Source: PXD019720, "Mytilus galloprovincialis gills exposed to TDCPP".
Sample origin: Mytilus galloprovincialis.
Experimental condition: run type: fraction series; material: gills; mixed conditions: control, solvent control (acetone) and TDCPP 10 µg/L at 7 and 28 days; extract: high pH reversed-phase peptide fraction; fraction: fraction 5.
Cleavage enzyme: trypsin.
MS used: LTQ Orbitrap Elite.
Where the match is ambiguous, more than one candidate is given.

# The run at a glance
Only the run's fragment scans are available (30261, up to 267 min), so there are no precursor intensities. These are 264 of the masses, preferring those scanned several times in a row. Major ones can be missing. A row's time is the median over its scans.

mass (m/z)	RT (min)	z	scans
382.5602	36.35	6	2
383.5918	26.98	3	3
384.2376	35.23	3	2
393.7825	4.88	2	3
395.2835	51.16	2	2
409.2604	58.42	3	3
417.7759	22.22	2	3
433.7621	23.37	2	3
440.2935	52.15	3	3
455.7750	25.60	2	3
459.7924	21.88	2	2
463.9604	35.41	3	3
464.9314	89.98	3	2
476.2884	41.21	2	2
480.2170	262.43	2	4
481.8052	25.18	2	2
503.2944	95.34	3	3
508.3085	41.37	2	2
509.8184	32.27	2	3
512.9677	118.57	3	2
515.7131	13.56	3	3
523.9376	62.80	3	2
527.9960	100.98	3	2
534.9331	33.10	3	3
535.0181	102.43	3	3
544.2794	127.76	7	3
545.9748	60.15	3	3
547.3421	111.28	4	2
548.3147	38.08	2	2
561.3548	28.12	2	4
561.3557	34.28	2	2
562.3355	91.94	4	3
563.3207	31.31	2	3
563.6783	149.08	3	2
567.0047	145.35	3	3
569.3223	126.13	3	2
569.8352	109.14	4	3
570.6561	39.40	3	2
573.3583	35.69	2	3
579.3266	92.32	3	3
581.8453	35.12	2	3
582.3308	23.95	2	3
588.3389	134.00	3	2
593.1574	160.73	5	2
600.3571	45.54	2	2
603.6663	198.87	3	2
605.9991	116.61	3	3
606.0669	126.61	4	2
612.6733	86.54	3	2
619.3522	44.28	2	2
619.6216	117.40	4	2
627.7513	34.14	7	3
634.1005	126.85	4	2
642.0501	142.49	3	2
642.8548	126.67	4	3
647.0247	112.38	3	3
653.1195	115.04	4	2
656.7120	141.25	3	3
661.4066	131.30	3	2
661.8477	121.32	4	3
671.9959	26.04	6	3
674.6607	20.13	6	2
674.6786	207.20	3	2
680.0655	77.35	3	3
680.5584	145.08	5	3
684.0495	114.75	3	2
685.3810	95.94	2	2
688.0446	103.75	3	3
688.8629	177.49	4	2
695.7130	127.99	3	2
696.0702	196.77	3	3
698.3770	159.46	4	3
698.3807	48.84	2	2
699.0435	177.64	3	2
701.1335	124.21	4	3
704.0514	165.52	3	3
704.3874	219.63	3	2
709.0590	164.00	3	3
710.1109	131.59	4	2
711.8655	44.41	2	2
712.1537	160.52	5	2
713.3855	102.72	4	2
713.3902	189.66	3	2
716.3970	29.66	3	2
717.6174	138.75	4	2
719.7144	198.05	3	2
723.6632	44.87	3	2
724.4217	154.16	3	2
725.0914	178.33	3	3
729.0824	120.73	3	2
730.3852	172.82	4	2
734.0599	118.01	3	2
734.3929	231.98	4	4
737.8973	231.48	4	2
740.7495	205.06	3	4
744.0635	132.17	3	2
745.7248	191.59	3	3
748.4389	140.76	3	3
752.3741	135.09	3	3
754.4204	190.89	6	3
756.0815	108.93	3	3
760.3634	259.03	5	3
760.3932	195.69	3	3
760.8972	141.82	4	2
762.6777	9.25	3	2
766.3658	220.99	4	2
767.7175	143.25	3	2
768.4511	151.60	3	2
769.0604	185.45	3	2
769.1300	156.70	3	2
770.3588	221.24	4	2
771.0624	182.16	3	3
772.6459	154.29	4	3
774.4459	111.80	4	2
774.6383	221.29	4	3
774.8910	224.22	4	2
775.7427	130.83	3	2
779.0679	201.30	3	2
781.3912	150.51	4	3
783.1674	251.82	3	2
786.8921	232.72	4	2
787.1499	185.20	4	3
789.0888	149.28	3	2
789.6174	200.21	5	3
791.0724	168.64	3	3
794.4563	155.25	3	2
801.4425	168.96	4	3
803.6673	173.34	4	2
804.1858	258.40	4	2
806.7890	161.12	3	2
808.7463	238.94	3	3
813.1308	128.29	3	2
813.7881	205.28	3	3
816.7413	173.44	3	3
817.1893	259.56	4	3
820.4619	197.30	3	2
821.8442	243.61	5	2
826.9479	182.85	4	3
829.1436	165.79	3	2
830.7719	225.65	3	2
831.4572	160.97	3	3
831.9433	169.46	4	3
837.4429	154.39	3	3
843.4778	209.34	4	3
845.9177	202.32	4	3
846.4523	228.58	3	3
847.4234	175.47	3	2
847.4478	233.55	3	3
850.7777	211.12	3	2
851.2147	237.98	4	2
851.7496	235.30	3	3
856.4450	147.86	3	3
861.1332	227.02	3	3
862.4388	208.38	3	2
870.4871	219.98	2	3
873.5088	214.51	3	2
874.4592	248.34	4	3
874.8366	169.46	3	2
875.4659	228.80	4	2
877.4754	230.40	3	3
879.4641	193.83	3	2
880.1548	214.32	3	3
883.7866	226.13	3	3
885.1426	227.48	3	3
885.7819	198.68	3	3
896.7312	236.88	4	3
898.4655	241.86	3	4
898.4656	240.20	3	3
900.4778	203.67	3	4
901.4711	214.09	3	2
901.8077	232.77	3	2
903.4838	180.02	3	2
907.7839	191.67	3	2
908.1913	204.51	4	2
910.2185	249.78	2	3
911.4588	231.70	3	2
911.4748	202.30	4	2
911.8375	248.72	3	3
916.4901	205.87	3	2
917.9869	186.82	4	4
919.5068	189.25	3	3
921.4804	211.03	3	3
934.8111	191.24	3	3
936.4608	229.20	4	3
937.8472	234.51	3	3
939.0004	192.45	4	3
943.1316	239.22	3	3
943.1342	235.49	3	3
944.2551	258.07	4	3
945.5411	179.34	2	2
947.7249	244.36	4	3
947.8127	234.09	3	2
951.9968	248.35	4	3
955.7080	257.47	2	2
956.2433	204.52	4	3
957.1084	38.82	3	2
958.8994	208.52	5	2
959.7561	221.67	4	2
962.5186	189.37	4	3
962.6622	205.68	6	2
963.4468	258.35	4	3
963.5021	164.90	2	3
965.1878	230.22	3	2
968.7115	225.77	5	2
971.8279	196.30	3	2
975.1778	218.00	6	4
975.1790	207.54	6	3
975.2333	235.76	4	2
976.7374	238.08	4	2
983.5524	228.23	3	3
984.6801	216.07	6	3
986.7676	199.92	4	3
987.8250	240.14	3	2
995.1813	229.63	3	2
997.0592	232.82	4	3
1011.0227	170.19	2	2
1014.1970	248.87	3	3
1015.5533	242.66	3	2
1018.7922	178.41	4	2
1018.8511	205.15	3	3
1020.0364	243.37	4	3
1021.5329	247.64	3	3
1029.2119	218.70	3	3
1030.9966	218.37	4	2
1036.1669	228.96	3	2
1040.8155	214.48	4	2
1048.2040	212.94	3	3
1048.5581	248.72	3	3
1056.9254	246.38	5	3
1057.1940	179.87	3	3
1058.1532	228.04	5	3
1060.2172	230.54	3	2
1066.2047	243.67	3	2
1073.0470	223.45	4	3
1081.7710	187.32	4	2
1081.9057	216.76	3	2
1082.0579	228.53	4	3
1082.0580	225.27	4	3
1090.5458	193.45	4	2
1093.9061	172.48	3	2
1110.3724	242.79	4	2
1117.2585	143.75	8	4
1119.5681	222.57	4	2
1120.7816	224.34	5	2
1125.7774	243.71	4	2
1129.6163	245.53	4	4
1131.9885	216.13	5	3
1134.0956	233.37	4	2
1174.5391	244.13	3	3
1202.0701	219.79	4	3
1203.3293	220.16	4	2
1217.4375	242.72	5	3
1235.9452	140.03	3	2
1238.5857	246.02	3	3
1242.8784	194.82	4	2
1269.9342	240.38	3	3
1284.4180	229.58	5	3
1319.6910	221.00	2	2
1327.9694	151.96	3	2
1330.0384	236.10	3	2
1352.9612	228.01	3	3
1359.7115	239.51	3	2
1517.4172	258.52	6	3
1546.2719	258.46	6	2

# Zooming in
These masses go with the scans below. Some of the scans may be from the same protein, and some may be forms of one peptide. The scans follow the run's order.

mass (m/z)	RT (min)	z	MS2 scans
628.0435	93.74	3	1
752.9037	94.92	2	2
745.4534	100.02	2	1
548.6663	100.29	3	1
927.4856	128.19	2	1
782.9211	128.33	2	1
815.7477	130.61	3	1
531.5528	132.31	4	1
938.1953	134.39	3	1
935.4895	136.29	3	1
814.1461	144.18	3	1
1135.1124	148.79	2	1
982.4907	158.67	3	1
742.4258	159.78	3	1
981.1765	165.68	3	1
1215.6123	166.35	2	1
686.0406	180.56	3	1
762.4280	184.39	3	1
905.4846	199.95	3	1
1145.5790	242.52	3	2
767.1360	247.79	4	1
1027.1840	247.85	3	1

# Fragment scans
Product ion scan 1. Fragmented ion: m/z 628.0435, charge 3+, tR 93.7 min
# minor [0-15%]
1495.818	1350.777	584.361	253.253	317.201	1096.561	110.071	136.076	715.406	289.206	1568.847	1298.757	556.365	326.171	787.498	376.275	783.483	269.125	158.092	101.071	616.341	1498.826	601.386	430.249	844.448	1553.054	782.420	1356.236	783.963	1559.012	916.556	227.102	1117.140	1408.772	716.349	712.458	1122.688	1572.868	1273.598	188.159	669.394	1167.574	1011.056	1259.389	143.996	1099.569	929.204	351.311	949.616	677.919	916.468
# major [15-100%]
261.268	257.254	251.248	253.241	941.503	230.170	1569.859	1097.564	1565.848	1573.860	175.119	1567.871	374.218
Best candidate: [TMT6plex]-SGPIK[TMT6plex]PEVLEAQR (prob. 99%)
Source protein: Calnexin (MGAL_10B072032, A0A8B6F1Q0)
Peak assignments:
101.071 immonium Q
158.092 y1-NH3
175.119 y1
230.170 intact tag
289.206 a1
317.201 b1
374.218 b2
556.365 a4
584.361 b4
616.341 y5
715.406 y6
844.448 y7
941.503 y8
1298.757 y9

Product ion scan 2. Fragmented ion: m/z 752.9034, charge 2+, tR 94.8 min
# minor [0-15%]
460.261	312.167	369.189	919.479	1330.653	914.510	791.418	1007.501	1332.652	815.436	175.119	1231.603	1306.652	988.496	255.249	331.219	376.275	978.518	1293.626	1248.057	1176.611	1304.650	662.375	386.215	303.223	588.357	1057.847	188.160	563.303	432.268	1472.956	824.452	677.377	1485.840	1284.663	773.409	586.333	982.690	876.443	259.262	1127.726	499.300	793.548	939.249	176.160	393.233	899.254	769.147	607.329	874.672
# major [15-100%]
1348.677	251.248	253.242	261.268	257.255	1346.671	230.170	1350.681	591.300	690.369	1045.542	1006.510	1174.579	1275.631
Best candidate: [TMT6plex]-TEMVTQSLGPGR (prob. 99%)
Source protein: DnaJ homolog subfamily B member 11 (MGAL_10B002755, A0A8B6DP55)
Peak assignments:
175.119 y1
230.170 intact tag
303.223 a1
312.167 y3-NH3
331.219 b1
369.189 y4-NH3
386.215 y4
432.268 a2
460.261 b2
499.300 y5
563.303 a3
586.333 y6
591.300 b3
662.375 a4
690.369 b4
773.409 b5-H2O
791.418 b5
815.436 y8
914.510 y9
919.479 b6
978.518 a7
988.496 b7-H2O
1006.510 b7
1045.542 y10
1174.579 y11
1176.611 b9

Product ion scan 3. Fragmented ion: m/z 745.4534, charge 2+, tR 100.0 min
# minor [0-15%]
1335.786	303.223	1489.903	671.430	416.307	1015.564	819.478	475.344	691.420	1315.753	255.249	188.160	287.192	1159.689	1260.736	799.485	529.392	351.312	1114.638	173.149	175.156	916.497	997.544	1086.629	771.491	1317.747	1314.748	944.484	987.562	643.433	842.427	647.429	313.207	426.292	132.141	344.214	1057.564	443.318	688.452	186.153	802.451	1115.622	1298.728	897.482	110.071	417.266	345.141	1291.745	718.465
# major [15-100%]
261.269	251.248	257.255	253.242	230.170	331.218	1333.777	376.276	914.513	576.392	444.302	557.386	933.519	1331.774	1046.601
Best candidate: [TMT6plex]-TILNQDTVK[TMT6plex] (prob. 99%)
Source protein: DnaJ homolog subfamily B member 11 (MGAL_10B002755, A0A8B6DP55)
Peak assignments:
230.170 intact tag
303.223 a1
331.218 b1
345.141 internal-QDT
376.276 y1
416.307 a2
426.292 b2-H2O
444.302 b2
475.344 y2
529.392 a3
557.386 b3
576.392 y3
643.433 a4
671.430 b4
691.420 y4
771.491 a5
799.485 b5
802.451 y5-NH3
819.478 y5
897.482 b6-NH3
914.513 b6
916.497 y6-NH3
933.519 y6
987.562 a7
997.544 b7-H2O
1015.564 b7
1046.601 y7
1086.629 a8
1114.638 b8
1159.689 y8
1489.903 precursor

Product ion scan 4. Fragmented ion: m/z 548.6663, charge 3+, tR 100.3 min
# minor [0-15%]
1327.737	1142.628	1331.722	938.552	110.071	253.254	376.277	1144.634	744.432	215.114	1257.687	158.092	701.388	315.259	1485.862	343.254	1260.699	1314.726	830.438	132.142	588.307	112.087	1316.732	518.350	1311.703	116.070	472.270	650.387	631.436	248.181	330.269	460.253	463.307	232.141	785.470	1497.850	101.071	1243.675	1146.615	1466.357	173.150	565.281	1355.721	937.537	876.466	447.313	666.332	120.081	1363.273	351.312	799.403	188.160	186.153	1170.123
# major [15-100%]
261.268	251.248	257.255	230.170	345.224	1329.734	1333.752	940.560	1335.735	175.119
Best candidate: [TMT6plex]-INK[TMT6plex]ELQDLGR (prob. 90%)
Source protein: E2 ubiquitin-conjugating enzyme (MGAL_10B080381, A0A8B6FZB1)
Peak assignments:
101.071 immonium Q
112.087 immonium R-NH3
158.092 y1-NH3
175.119 y1
215.114 y2-NH3
230.170 intact tag
232.141 y2
315.259 a1
343.254 b1
345.224 y3
460.253 y4
588.307 y5
650.387 b7++
701.388 y6
830.438 y7

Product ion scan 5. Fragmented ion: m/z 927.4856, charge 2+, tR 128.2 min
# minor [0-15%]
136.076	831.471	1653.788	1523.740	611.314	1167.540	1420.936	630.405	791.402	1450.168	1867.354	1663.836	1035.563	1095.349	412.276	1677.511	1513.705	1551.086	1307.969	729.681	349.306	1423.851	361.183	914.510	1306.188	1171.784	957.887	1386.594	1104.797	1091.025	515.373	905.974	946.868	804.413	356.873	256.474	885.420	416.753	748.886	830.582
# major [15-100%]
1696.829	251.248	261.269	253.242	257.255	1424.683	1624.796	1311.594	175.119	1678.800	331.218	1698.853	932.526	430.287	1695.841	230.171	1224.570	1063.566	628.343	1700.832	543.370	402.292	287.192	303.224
Best candidate: [TMT6plex]-TVLSGGSTMYPGIADR (prob. 99%)
Source protein: Actin (MGAL_10B092169A, A0A8B6GYR0)
Peak assignments:
136.076 immonium Y
175.119 y1
230.171 intact tag
303.224 a1
331.218 b1
361.183 y3
402.292 a2
412.276 b2-H2O
430.287 b2
515.373 a3
543.370 b3
611.314 y6-NH3
628.343 y6
630.405 b4
791.402 y7
831.471 b7
914.510 b8-H2O
932.526 b8
1035.563 a9
1063.566 b9
1167.540 y11
1224.570 y12
1311.594 y13
1424.683 y14
1523.740 y15

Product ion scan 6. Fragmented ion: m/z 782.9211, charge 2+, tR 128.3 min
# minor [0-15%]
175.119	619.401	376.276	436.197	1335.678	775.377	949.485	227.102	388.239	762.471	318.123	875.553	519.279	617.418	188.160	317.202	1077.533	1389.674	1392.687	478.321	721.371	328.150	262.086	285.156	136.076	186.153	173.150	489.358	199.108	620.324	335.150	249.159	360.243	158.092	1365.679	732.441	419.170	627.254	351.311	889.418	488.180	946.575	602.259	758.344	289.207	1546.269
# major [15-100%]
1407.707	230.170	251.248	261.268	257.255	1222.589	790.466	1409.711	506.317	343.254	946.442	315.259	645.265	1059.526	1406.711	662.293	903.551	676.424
Best candidate: [TMT6plex]-IYIGNLPETC[Carbamidomethyl]R (prob. 99%)
Source protein: RNA-binding protein 4 (MGAL_10B054948, A0A8B6F942)
Peak assignments:
136.076 immonium Y
158.092 y1-NH3
175.119 y1
230.170 intact tag
285.156 internal-IGN
315.259 a1
318.123 y2-NH3
328.150 internal-PET
335.150 y2
343.254 b1
419.170 y3-NH3
436.197 y3
478.321 a2
488.180 internal-PETC[Carbamidomethyl]
506.317 b2
619.401 b3
645.265 y5-NH3
662.293 y5
676.424 b4
758.344 y6-NH3
762.471 a5
775.377 y6
790.466 b5
875.553 a6
889.418 y7
903.551 b6
946.442 y8
1059.526 y9
1222.589 y10

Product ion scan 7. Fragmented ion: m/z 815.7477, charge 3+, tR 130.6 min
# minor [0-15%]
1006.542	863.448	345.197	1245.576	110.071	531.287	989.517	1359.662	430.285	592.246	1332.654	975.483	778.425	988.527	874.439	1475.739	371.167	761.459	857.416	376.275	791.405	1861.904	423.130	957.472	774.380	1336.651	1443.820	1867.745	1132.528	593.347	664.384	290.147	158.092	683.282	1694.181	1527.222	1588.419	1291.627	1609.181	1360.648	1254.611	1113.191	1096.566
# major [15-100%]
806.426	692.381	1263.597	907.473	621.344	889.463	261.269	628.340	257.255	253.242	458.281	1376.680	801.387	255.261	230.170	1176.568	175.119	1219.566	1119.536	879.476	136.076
Best candidate: [TMT6plex]-DLYANTVLSGGTTMYPGIADR at M+1 (prob. 75%); else [TMT6plex]-DLYANTVLSGGTTMFP[Oxidation]GIADR at M+1 (prob. 10%)
Peak assignments, assuming the first:
136.076 immonium Y
158.092 y1-NH3
175.119 y1
230.170 intact tag
290.147 y2
345.197 b1
430.285 a2
458.281 b2
531.287 y5
593.347 a3
621.344 b3
628.340 y6
664.384 a4
692.381 b4
774.380 y7-NH3
778.425 a5
791.405 y7
806.426 b5
879.476 a6
889.463 b6-H2O
907.473 b6
988.527 b7-H2O
989.517 b7-NH3
1006.542 b7

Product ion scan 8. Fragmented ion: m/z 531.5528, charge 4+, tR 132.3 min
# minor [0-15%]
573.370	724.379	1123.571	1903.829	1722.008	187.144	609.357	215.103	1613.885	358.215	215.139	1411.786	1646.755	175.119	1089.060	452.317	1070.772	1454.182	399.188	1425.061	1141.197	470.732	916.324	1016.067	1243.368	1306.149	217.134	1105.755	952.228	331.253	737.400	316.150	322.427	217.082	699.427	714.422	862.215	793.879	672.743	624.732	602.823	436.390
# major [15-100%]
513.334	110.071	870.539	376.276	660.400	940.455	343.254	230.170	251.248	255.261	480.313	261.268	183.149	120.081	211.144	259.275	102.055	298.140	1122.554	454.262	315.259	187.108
Best candidate: [TMT6plex]-LHEDTDVTIPLFHK[TMT6plex] (prob. 99%)
Source protein: Uncharacterized protein (MGAL_10B063162, A0A8B6H3J0)
Peak assignments:
102.055 immonium E
110.071 immonium H
120.081 immonium F
183.149 internal-IP-CO
187.108 internal-DV-CO
187.144 internal-TI-CO
211.144 internal-IP
215.103 internal-DV
215.139 internal-TI
217.082 internal-DT
230.170 intact tag
298.140 internal-TDV-H2O
315.259 a1
316.150 internal-TDV
343.254 b1
358.215 internal-PLF
376.276 y1
452.317 a2
470.732 b6++
480.313 b2
513.334 y2
609.357 b3
660.400 y3
724.379 b4
870.539 y5
940.455 b6
1122.554 b8-H2O

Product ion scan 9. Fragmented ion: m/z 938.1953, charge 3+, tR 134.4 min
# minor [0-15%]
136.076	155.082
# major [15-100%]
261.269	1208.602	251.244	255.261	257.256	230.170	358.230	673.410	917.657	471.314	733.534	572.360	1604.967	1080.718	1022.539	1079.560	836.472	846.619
Best candidate: [TMT6plex]-QITTYGEGEPGLEQYAIK[TMT6plex]K[TMT6plex] (prob. 99%)
Source protein: T-complex protein 1 subunit theta (MGAL_10B079740, A0A8B6CDY5)
Peak assignments:
136.076 immonium Y
155.082 internal-PG
230.170 intact tag
358.230 b1
471.314 b2
572.360 b3
673.410 b4
733.534 y2
836.472 b5
846.619 y3
917.657 y4
1022.539 b7
1079.560 b8
1080.718 y5
1208.602 b9
1604.967 y10

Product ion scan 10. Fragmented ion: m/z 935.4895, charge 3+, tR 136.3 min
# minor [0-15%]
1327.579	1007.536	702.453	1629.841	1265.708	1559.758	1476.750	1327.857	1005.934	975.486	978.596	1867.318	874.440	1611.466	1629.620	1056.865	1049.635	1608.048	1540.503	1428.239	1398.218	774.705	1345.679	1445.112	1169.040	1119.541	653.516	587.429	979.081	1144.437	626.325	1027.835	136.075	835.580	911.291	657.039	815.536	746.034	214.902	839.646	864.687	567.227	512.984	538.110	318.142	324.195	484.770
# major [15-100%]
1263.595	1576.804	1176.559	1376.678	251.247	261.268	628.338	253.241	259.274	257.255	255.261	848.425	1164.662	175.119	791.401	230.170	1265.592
Compared with scan 5, this peptide measures about 950.49 Da heavier. The peaks in common include that scan's y1, y6 and y7.
Best candidate: [TMT6plex]-K[TMT6plex]DLYAN[Deamidated]TVLSGGSTM[Oxidation]YPGIADR (prob. 99%)
Source protein: Actin (MGAL_10B092169A, A0A8B6GYR0)
Peak assignments:
136.075 immonium Y
175.119 y1
230.170 intact tag
587.429 b1
628.338 y6
702.453 b2
791.401 y7
815.536 b3
874.440 y8-CH4SO
975.486 y9-CH4SO
978.596 b4
1007.536 b15++
1049.635 b5
1119.541 y11-CH4SO
1164.662 b6
1176.559 y12-CH4SO
1263.595 y13-CH4SO
1265.708 b7
1327.579 y13
1376.678 y14-CH4SO

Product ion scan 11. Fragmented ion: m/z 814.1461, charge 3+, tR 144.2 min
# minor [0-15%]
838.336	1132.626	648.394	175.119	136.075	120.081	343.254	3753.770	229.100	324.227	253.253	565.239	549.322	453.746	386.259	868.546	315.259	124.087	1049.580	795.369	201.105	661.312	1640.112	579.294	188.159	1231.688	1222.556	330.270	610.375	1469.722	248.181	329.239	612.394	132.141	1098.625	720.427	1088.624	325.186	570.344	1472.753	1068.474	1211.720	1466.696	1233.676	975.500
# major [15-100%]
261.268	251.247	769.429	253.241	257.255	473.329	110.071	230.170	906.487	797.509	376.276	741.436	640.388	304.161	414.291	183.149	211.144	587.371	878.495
Best candidate: [TMT6plex]-IAPEEHPILLTEAPLNPK[TMT6plex] (prob. 99%)
Source protein: a variant or close relative of Actin (MGAL_10B092169A, A0A8B6GYR0)
Peak assignments:
110.071 immonium H
230.170 intact tag
315.259 a1
324.227 internal-PIL
325.186 internal-PLN
343.254 b1
376.276 y1
414.291 b2
453.746 b6++
473.329 y2
570.344 y3-NH3
587.371 y3
612.394 a4
640.388 b4
741.436 a5
769.429 b5
797.509 y5
868.546 y6
878.495 a6
906.487 b6
1211.720 y9

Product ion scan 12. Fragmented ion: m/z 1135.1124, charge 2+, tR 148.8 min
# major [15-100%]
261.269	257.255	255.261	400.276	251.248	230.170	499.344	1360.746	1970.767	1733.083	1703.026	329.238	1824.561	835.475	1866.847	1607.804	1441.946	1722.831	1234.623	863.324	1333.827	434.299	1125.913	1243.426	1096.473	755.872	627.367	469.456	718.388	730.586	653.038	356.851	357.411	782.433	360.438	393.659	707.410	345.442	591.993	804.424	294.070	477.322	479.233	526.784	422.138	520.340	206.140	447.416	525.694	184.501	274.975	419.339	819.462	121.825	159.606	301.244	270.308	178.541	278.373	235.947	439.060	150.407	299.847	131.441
Best candidate: [TMT6plex]-VAVYSC[Carbamidomethyl]PLDSLQTETK[TMT6plex] (prob. 99%)
Source protein: T-complex protein 1 subunit theta (MGAL_10B079740, A0A8B6CDY5)
Peak assignments:
230.170 intact tag
301.244 a1
329.238 b1
400.276 b2
477.322 y2
499.344 b3
707.410 y4
804.424 y12++
835.475 y5
1234.623 b9
1360.746 y10
1607.804 y12

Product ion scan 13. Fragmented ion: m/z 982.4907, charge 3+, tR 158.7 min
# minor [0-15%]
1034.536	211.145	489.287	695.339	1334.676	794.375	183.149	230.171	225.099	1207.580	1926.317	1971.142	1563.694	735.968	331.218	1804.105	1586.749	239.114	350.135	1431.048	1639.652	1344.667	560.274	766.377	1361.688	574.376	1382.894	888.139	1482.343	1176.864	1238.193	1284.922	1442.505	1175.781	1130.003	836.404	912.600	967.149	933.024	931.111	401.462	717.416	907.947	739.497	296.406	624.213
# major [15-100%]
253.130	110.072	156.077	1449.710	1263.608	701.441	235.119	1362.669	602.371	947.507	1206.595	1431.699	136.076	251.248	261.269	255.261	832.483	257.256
Best candidate: [TMT6plex]-TTGIVMDSGDGVSHTVPIYEGYALPH (prob. 99%)
Source protein: a variant or close relative of Actin (MGAL_10B092169A, A0A8B6GYR0)
Peak assignments:
110.072 immonium H
136.076 immonium Y
156.077 y1
183.149 internal-PI-CO
211.145 internal-PI
225.099 internal-SH
230.171 intact tag
235.119 y2-H2O
239.114 internal-HT
253.130 y2
331.218 b1
350.135 internal-YEG
489.287 b3
560.274 internal-PIYEG
574.376 a4
602.371 b4
701.441 b5
832.483 b6
947.507 b7
1034.536 b8
1206.595 b10
1263.608 b11
1334.676 a12
1344.667 b12-H2O
1362.669 b12
1431.699 b13-H2O
1449.710 b13

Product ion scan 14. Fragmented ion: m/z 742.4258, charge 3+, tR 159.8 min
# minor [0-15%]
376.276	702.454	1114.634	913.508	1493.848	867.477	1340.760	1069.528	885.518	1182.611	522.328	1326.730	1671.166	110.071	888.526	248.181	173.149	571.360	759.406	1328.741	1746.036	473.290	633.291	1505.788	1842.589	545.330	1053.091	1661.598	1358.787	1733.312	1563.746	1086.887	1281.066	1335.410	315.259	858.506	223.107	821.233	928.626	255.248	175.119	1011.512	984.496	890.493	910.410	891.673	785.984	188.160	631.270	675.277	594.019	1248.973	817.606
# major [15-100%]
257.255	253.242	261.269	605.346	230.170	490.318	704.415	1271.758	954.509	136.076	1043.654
Best candidate: [TMT6plex]-K[TMT6plex]DLLDLDSYVDNK[TMT6plex] (prob. 99%)
Source protein: Putative C1q domain containing protein MgC1q2 (MgC1q2, F0V439)
Peak assignments:
136.076 immonium Y
230.170 intact tag
376.276 y1
473.290 y2-NH3
490.318 y2
522.328 b5++
605.346 y3
702.454 b2
704.415 y4
867.477 y5
928.626 b4
954.509 y6
1043.654 b5
1069.528 y7
1182.611 y8
1271.758 b7
1358.787 b8
1505.788 y11-H2O

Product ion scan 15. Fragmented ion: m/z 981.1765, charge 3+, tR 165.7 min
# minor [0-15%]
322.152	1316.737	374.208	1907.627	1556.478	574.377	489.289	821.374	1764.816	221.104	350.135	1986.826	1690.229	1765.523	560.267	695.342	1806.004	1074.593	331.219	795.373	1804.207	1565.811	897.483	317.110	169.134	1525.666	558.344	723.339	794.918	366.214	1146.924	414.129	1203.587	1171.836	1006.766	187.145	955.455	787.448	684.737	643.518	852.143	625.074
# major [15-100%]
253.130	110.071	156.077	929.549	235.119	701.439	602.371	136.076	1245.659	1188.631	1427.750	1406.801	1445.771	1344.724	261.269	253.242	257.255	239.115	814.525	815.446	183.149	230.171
Best candidate: [TMT6plex]-TTGIVLDSGDGVTHTVPIYEGYALPH (prob. 99%)
Source protein: a variant or close relative of Actin (MGAL_10B092169A, A0A8B6GYR0)
Peak assignments:
110.071 immonium H
136.076 immonium Y
156.077 y1
221.104 internal-TH-H2O
230.171 intact tag
235.119 y2-H2O
239.115 internal-TH
253.130 y2
317.110 internal-SGDG
331.219 b1
350.135 internal-YEG
366.214 y3
374.208 internal-PIY
489.289 b3
574.377 a4
602.371 b4
701.439 b5
723.339 internal-PIYEGY
814.525 b6
929.549 b7
1188.631 b10
1245.659 b11
1344.724 b12
1427.750 b13-H2O
1445.771 b13

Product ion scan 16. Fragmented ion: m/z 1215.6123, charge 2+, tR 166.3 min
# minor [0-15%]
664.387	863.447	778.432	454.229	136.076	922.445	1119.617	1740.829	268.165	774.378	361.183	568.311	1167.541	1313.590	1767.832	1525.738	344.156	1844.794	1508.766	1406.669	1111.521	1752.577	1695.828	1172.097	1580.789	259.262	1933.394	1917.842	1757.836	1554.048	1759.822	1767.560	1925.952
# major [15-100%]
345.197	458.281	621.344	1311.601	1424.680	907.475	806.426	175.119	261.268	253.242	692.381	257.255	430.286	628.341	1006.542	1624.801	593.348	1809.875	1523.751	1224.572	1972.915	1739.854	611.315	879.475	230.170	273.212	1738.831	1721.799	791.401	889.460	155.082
Compared with scan 5, this peptide measures about 576.25 Da heavier. Shared peaks include that scan's y3, y6, y7, y11, y12, y13, y14 and y15. Shifted by that mass: scan 5's b1 to 907.475 (b6 here), b2 to 1006.542 (b7 here), b3 to 1119.617 (b8 here), b8 to 1508.766 (b13 here).
Best candidate: [TMT6plex]-DLYANTVLSGGSTMYPGIADR (prob. 98%)
Source protein: Actin (MGAL_10B092169A, A0A8B6GYR0)
Peak assignments:
136.076 immonium Y
155.082 internal-PG
175.119 y1
230.170 intact tag
268.165 internal-PGI
344.156 y3-NH3
345.197 b1
361.183 y3
430.286 a2
454.229 internal-PGIAD
458.281 b2
593.348 a3
611.315 y6-NH3
621.344 b3
628.341 y6
664.387 a4
692.381 b4
774.378 y7-NH3
778.432 a5
791.401 y7
806.426 b5
879.475 a6
889.460 b6-H2O
907.475 b6
922.445 y8
1006.542 b7
1119.617 b8
1167.541 y11
1224.572 y12
1311.601 y13
1406.669 y14-H2O
1424.680 y14
1508.766 b13
1523.751 y15
1624.801 y16
1721.799 y17-NH3
1738.831 y17
1809.875 y18

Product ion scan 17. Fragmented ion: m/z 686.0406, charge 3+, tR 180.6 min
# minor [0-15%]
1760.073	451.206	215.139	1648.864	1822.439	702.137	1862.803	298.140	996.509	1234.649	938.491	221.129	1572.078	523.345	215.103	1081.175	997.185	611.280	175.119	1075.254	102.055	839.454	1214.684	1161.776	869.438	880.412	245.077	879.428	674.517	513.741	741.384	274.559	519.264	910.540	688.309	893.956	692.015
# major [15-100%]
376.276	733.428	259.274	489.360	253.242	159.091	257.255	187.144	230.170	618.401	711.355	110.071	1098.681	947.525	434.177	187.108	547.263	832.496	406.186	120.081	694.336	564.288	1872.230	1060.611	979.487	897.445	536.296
Best candidate: QGQHLFWVLDVDELK[TMT6plex] (prob. 99%)
Source protein: C-type lectin domain-containing protein (MGAL_10B057134, A0A8B6GLI0)
Peak assignments:
102.055 immonium E
110.071 immonium H
120.081 immonium F
159.091 immonium W
187.108 internal-DV-CO
215.103 internal-DV
230.170 intact tag
245.077 internal-DE
376.276 y1
434.177 b4-NH3
451.206 b4
489.360 y2
536.296 a5
547.263 b5-NH3
564.288 b5
618.401 y3
694.336 b6-NH3
711.355 b6
733.428 y4
832.496 y5
869.438 a7
879.428 b7-H2O
880.412 b7-NH3
897.445 b7
947.525 y6
979.487 b8-NH3
996.509 b8
1060.611 y7

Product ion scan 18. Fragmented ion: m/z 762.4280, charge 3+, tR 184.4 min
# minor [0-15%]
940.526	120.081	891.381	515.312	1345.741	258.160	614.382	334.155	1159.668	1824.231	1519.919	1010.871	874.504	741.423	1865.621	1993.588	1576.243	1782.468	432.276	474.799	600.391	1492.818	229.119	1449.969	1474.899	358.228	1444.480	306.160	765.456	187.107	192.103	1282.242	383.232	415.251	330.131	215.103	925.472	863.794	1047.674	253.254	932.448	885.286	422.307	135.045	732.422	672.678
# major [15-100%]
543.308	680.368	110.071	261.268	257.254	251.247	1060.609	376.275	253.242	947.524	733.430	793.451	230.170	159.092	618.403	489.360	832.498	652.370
Relative to scan 17, this peptide measures about 229.16 Da heavier. The peaks in common include scan 17's y1, y2, y3, y4, y5, y6 and y7. Shifted by that mass: that scan's b4 to 680.368, b5 to 793.451, b6 to 940.526.
Best candidate: [TMT6plex]-QGQHLFWVLDVDELK[TMT6plex] (prob. 99%)
Source protein: C-type lectin domain-containing protein (MGAL_10B057134, A0A8B6GLI0)
Peak assignments:
110.071 immonium H
120.081 immonium F
159.092 immonium W
187.107 internal-DV-CO
215.103 internal-DV
229.119 internal-LD
230.170 intact tag
306.160 internal-FW-CO
330.131 internal-DVD
334.155 internal-FW
358.228 b1
376.275 y1
415.251 b2
489.360 y2
515.312 a3
543.308 b3
600.391 y3-H2O
618.403 y3
652.370 a4
680.368 b4
733.430 y4
765.456 a5
793.451 b5
832.498 y5
940.526 b6
947.524 y6
1060.609 y7
1159.668 y8
1492.818 y10

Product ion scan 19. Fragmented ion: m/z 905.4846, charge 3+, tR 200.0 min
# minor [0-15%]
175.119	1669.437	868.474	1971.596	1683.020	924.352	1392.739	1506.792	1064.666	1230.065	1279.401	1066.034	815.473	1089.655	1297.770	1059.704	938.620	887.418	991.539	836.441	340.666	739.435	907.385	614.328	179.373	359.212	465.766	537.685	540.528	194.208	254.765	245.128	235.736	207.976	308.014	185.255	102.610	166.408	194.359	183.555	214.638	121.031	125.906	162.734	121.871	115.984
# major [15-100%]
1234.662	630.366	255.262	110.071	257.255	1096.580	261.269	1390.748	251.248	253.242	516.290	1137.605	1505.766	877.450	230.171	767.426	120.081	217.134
Best candidate: [TMT6plex]-GITEHTIDIN[Deamidated]GVPFLFVDVGGQR (prob. 90%)
Source protein: Guanine nucleotide-binding protein subunit alpha-12 (MGAL_10B068275, A0A8B6F720)
Peak assignments:
110.071 immonium H
120.081 immonium F
175.119 y1
217.134 internal-PF-CO
230.171 intact tag
245.128 internal-PF
516.290 y5
630.366 b4
739.435 a5
767.426 b5
868.474 b6
877.450 y8
1096.580 b8
1137.605 y10
1234.662 y11
1390.748 y13
1505.766 y14

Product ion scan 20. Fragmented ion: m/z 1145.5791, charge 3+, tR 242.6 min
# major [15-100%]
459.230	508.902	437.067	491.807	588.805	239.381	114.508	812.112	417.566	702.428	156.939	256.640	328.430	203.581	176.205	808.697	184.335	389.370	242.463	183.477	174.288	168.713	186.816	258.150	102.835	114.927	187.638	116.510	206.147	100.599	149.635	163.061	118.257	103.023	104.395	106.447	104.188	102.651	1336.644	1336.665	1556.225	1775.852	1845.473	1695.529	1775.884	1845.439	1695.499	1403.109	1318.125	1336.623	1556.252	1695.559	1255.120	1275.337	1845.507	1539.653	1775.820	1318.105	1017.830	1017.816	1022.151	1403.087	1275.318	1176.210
Best candidate: no reliable match

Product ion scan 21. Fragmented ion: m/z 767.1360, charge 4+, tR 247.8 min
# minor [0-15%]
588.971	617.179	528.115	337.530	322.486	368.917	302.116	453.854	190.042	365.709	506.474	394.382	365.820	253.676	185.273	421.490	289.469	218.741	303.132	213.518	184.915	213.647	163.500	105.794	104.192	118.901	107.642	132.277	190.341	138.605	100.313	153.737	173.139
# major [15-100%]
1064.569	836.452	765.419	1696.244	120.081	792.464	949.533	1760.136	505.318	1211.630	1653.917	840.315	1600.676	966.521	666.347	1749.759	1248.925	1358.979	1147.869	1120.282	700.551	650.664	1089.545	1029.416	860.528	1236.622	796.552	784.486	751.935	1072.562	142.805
Best candidate: [TMT6plex]-LC[Carbamidomethyl]YVALDFEQEMQTAASSSSLEK[TMT6plex] (prob. 90%)
Source protein: Actin (MGAL_10B092169A, A0A8B6GYR0)
Peak assignments:
120.081 immonium F
505.318 y2
666.347 b3
765.419 b4
792.464 y5
836.452 b5
949.533 b6
966.521 y7
1064.569 b7
1211.630 b8

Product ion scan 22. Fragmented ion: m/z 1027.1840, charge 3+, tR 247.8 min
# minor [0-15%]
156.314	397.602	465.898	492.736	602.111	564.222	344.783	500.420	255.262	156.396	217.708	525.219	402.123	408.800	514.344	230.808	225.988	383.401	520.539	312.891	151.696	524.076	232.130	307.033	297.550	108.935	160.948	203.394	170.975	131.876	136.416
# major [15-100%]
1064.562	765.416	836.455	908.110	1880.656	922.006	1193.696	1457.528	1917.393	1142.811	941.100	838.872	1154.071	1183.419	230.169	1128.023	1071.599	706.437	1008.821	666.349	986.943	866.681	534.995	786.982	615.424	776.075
Best candidate: [TMT6plex]-LC[Carbamidomethyl]YVALDFEQEMQTAATSSSLEK[TMT6plex] (prob. 60%)
Source protein: a variant or close relative of Actin (MGAL_10B092169A, A0A8B6GYR0), if the peptide is right
Peak assignments:
230.169 intact tag
666.349 b3
765.416 b4
836.455 b5
1064.562 b7

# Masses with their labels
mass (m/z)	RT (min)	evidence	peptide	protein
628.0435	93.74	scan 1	[TMT6plex]-SGPIK[TMT6plex]PEVLEAQR	Calnexin (A0A8B6F1Q0)
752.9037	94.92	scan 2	[TMT6plex]-TEMVTQSLGPGR	DnaJ homolog subfamily B member 11 (A0A8B6DP55)
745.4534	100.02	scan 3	[TMT6plex]-TILNQDTVK[TMT6plex]	DnaJ homolog subfamily B member 11 (A0A8B6DP55)
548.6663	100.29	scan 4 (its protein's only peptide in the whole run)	[TMT6plex]-INK[TMT6plex]ELQDLGR	E2 ubiquitin-conjugating enzyme (A0A8B6FZB1) (rests on one peptide)
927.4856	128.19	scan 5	[TMT6plex]-TVLSGGSTMYPGIADR	Actin (A0A8B6GYR0)
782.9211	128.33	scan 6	[TMT6plex]-IYIGNLPETC[Carbamidomethyl]R	RNA-binding protein 4 (A0A8B6F942)
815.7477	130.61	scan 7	[TMT6plex]-DLYANTVLSGGTTMYPGIADR at M+1 (uncertain)	-
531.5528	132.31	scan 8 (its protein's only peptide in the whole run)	[TMT6plex]-LHEDTDVTIPLFHK[TMT6plex]	Uncharacterized protein (A0A8B6H3J0) (rests on one peptide)
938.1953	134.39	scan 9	[TMT6plex]-QITTYGEGEPGLEQYAIK[TMT6plex]K[TMT6plex]	T-complex protein 1 subunit theta (A0A8B6CDY5)
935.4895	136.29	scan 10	[TMT6plex]-K[TMT6plex]DLYAN[Deamidated]TVLSGGSTM[Oxidation]YPGIADR	Actin (A0A8B6GYR0)
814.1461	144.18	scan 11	[TMT6plex]-IAPEEHPILLTEAPLNPK[TMT6plex]	a variant or close relative of Actin (A0A8B6GYR0)
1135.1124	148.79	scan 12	[TMT6plex]-VAVYSC[Carbamidomethyl]PLDSLQTETK[TMT6plex]	T-complex protein 1 subunit theta (A0A8B6CDY5)
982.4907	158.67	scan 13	[TMT6plex]-TTGIVMDSGDGVSHTVPIYEGYALPH	a variant or close relative of Actin (A0A8B6GYR0)
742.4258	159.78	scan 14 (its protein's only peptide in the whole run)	[TMT6plex]-K[TMT6plex]DLLDLDSYVDNK[TMT6plex]	MgC1q2 (rests on one peptide)
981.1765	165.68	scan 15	[TMT6plex]-TTGIVLDSGDGVTHTVPIYEGYALPH	a variant or close relative of Actin (A0A8B6GYR0)
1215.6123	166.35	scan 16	[TMT6plex]-DLYANTVLSGGSTMYPGIADR	Actin (A0A8B6GYR0)
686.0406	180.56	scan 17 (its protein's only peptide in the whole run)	QGQHLFWVLDVDELK[TMT6plex]	C-type lectin domain-containing protein (A0A8B6GLI0) (rests on one peptide)
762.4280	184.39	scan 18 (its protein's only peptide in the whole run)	[TMT6plex]-QGQHLFWVLDVDELK[TMT6plex]	C-type lectin domain-containing protein (A0A8B6GLI0) (rests on one peptide)
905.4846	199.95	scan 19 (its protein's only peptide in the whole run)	[TMT6plex]-GITEHTIDIN[Deamidated]GVPFLFVDVGGQR	Guanine nucleotide-binding protein subunit alpha-12 (A0A8B6F720) (rests on one peptide)
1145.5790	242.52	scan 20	not assigned	-
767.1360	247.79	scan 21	[TMT6plex]-LC[Carbamidomethyl]YVALDFEQEMQTAASSSSLEK[TMT6plex]	Actin (A0A8B6GYR0)
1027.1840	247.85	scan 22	[TMT6plex]-LC[Carbamidomethyl]YVALDFEQEMQTAATSSSLEK[TMT6plex] (uncertain)	a variant or close relative of Actin (A0A8B6GYR0), if the peptide is right

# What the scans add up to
- Scans 2 and 3: 2 peptides of DnaJ homolog subfamily B member 11 (MGAL_10B002755, A0A8B6DP55). These scans cover residues 174-185 and 342-350 of its 362 residues.
- Scans 5, 10, 11, 13, 15, 16 and 21: 7 peptides of Actin (MGAL_10B092169A, A0A8B6GYR0) or of its close relatives. Scan 22 may belong here too.
- Scans 9 and 12: 2 peptides of T-complex protein 1 subunit theta (MGAL_10B079740, A0A8B6CDY5). These scans cover residues 239-254 and 422-440 of its 544 residues.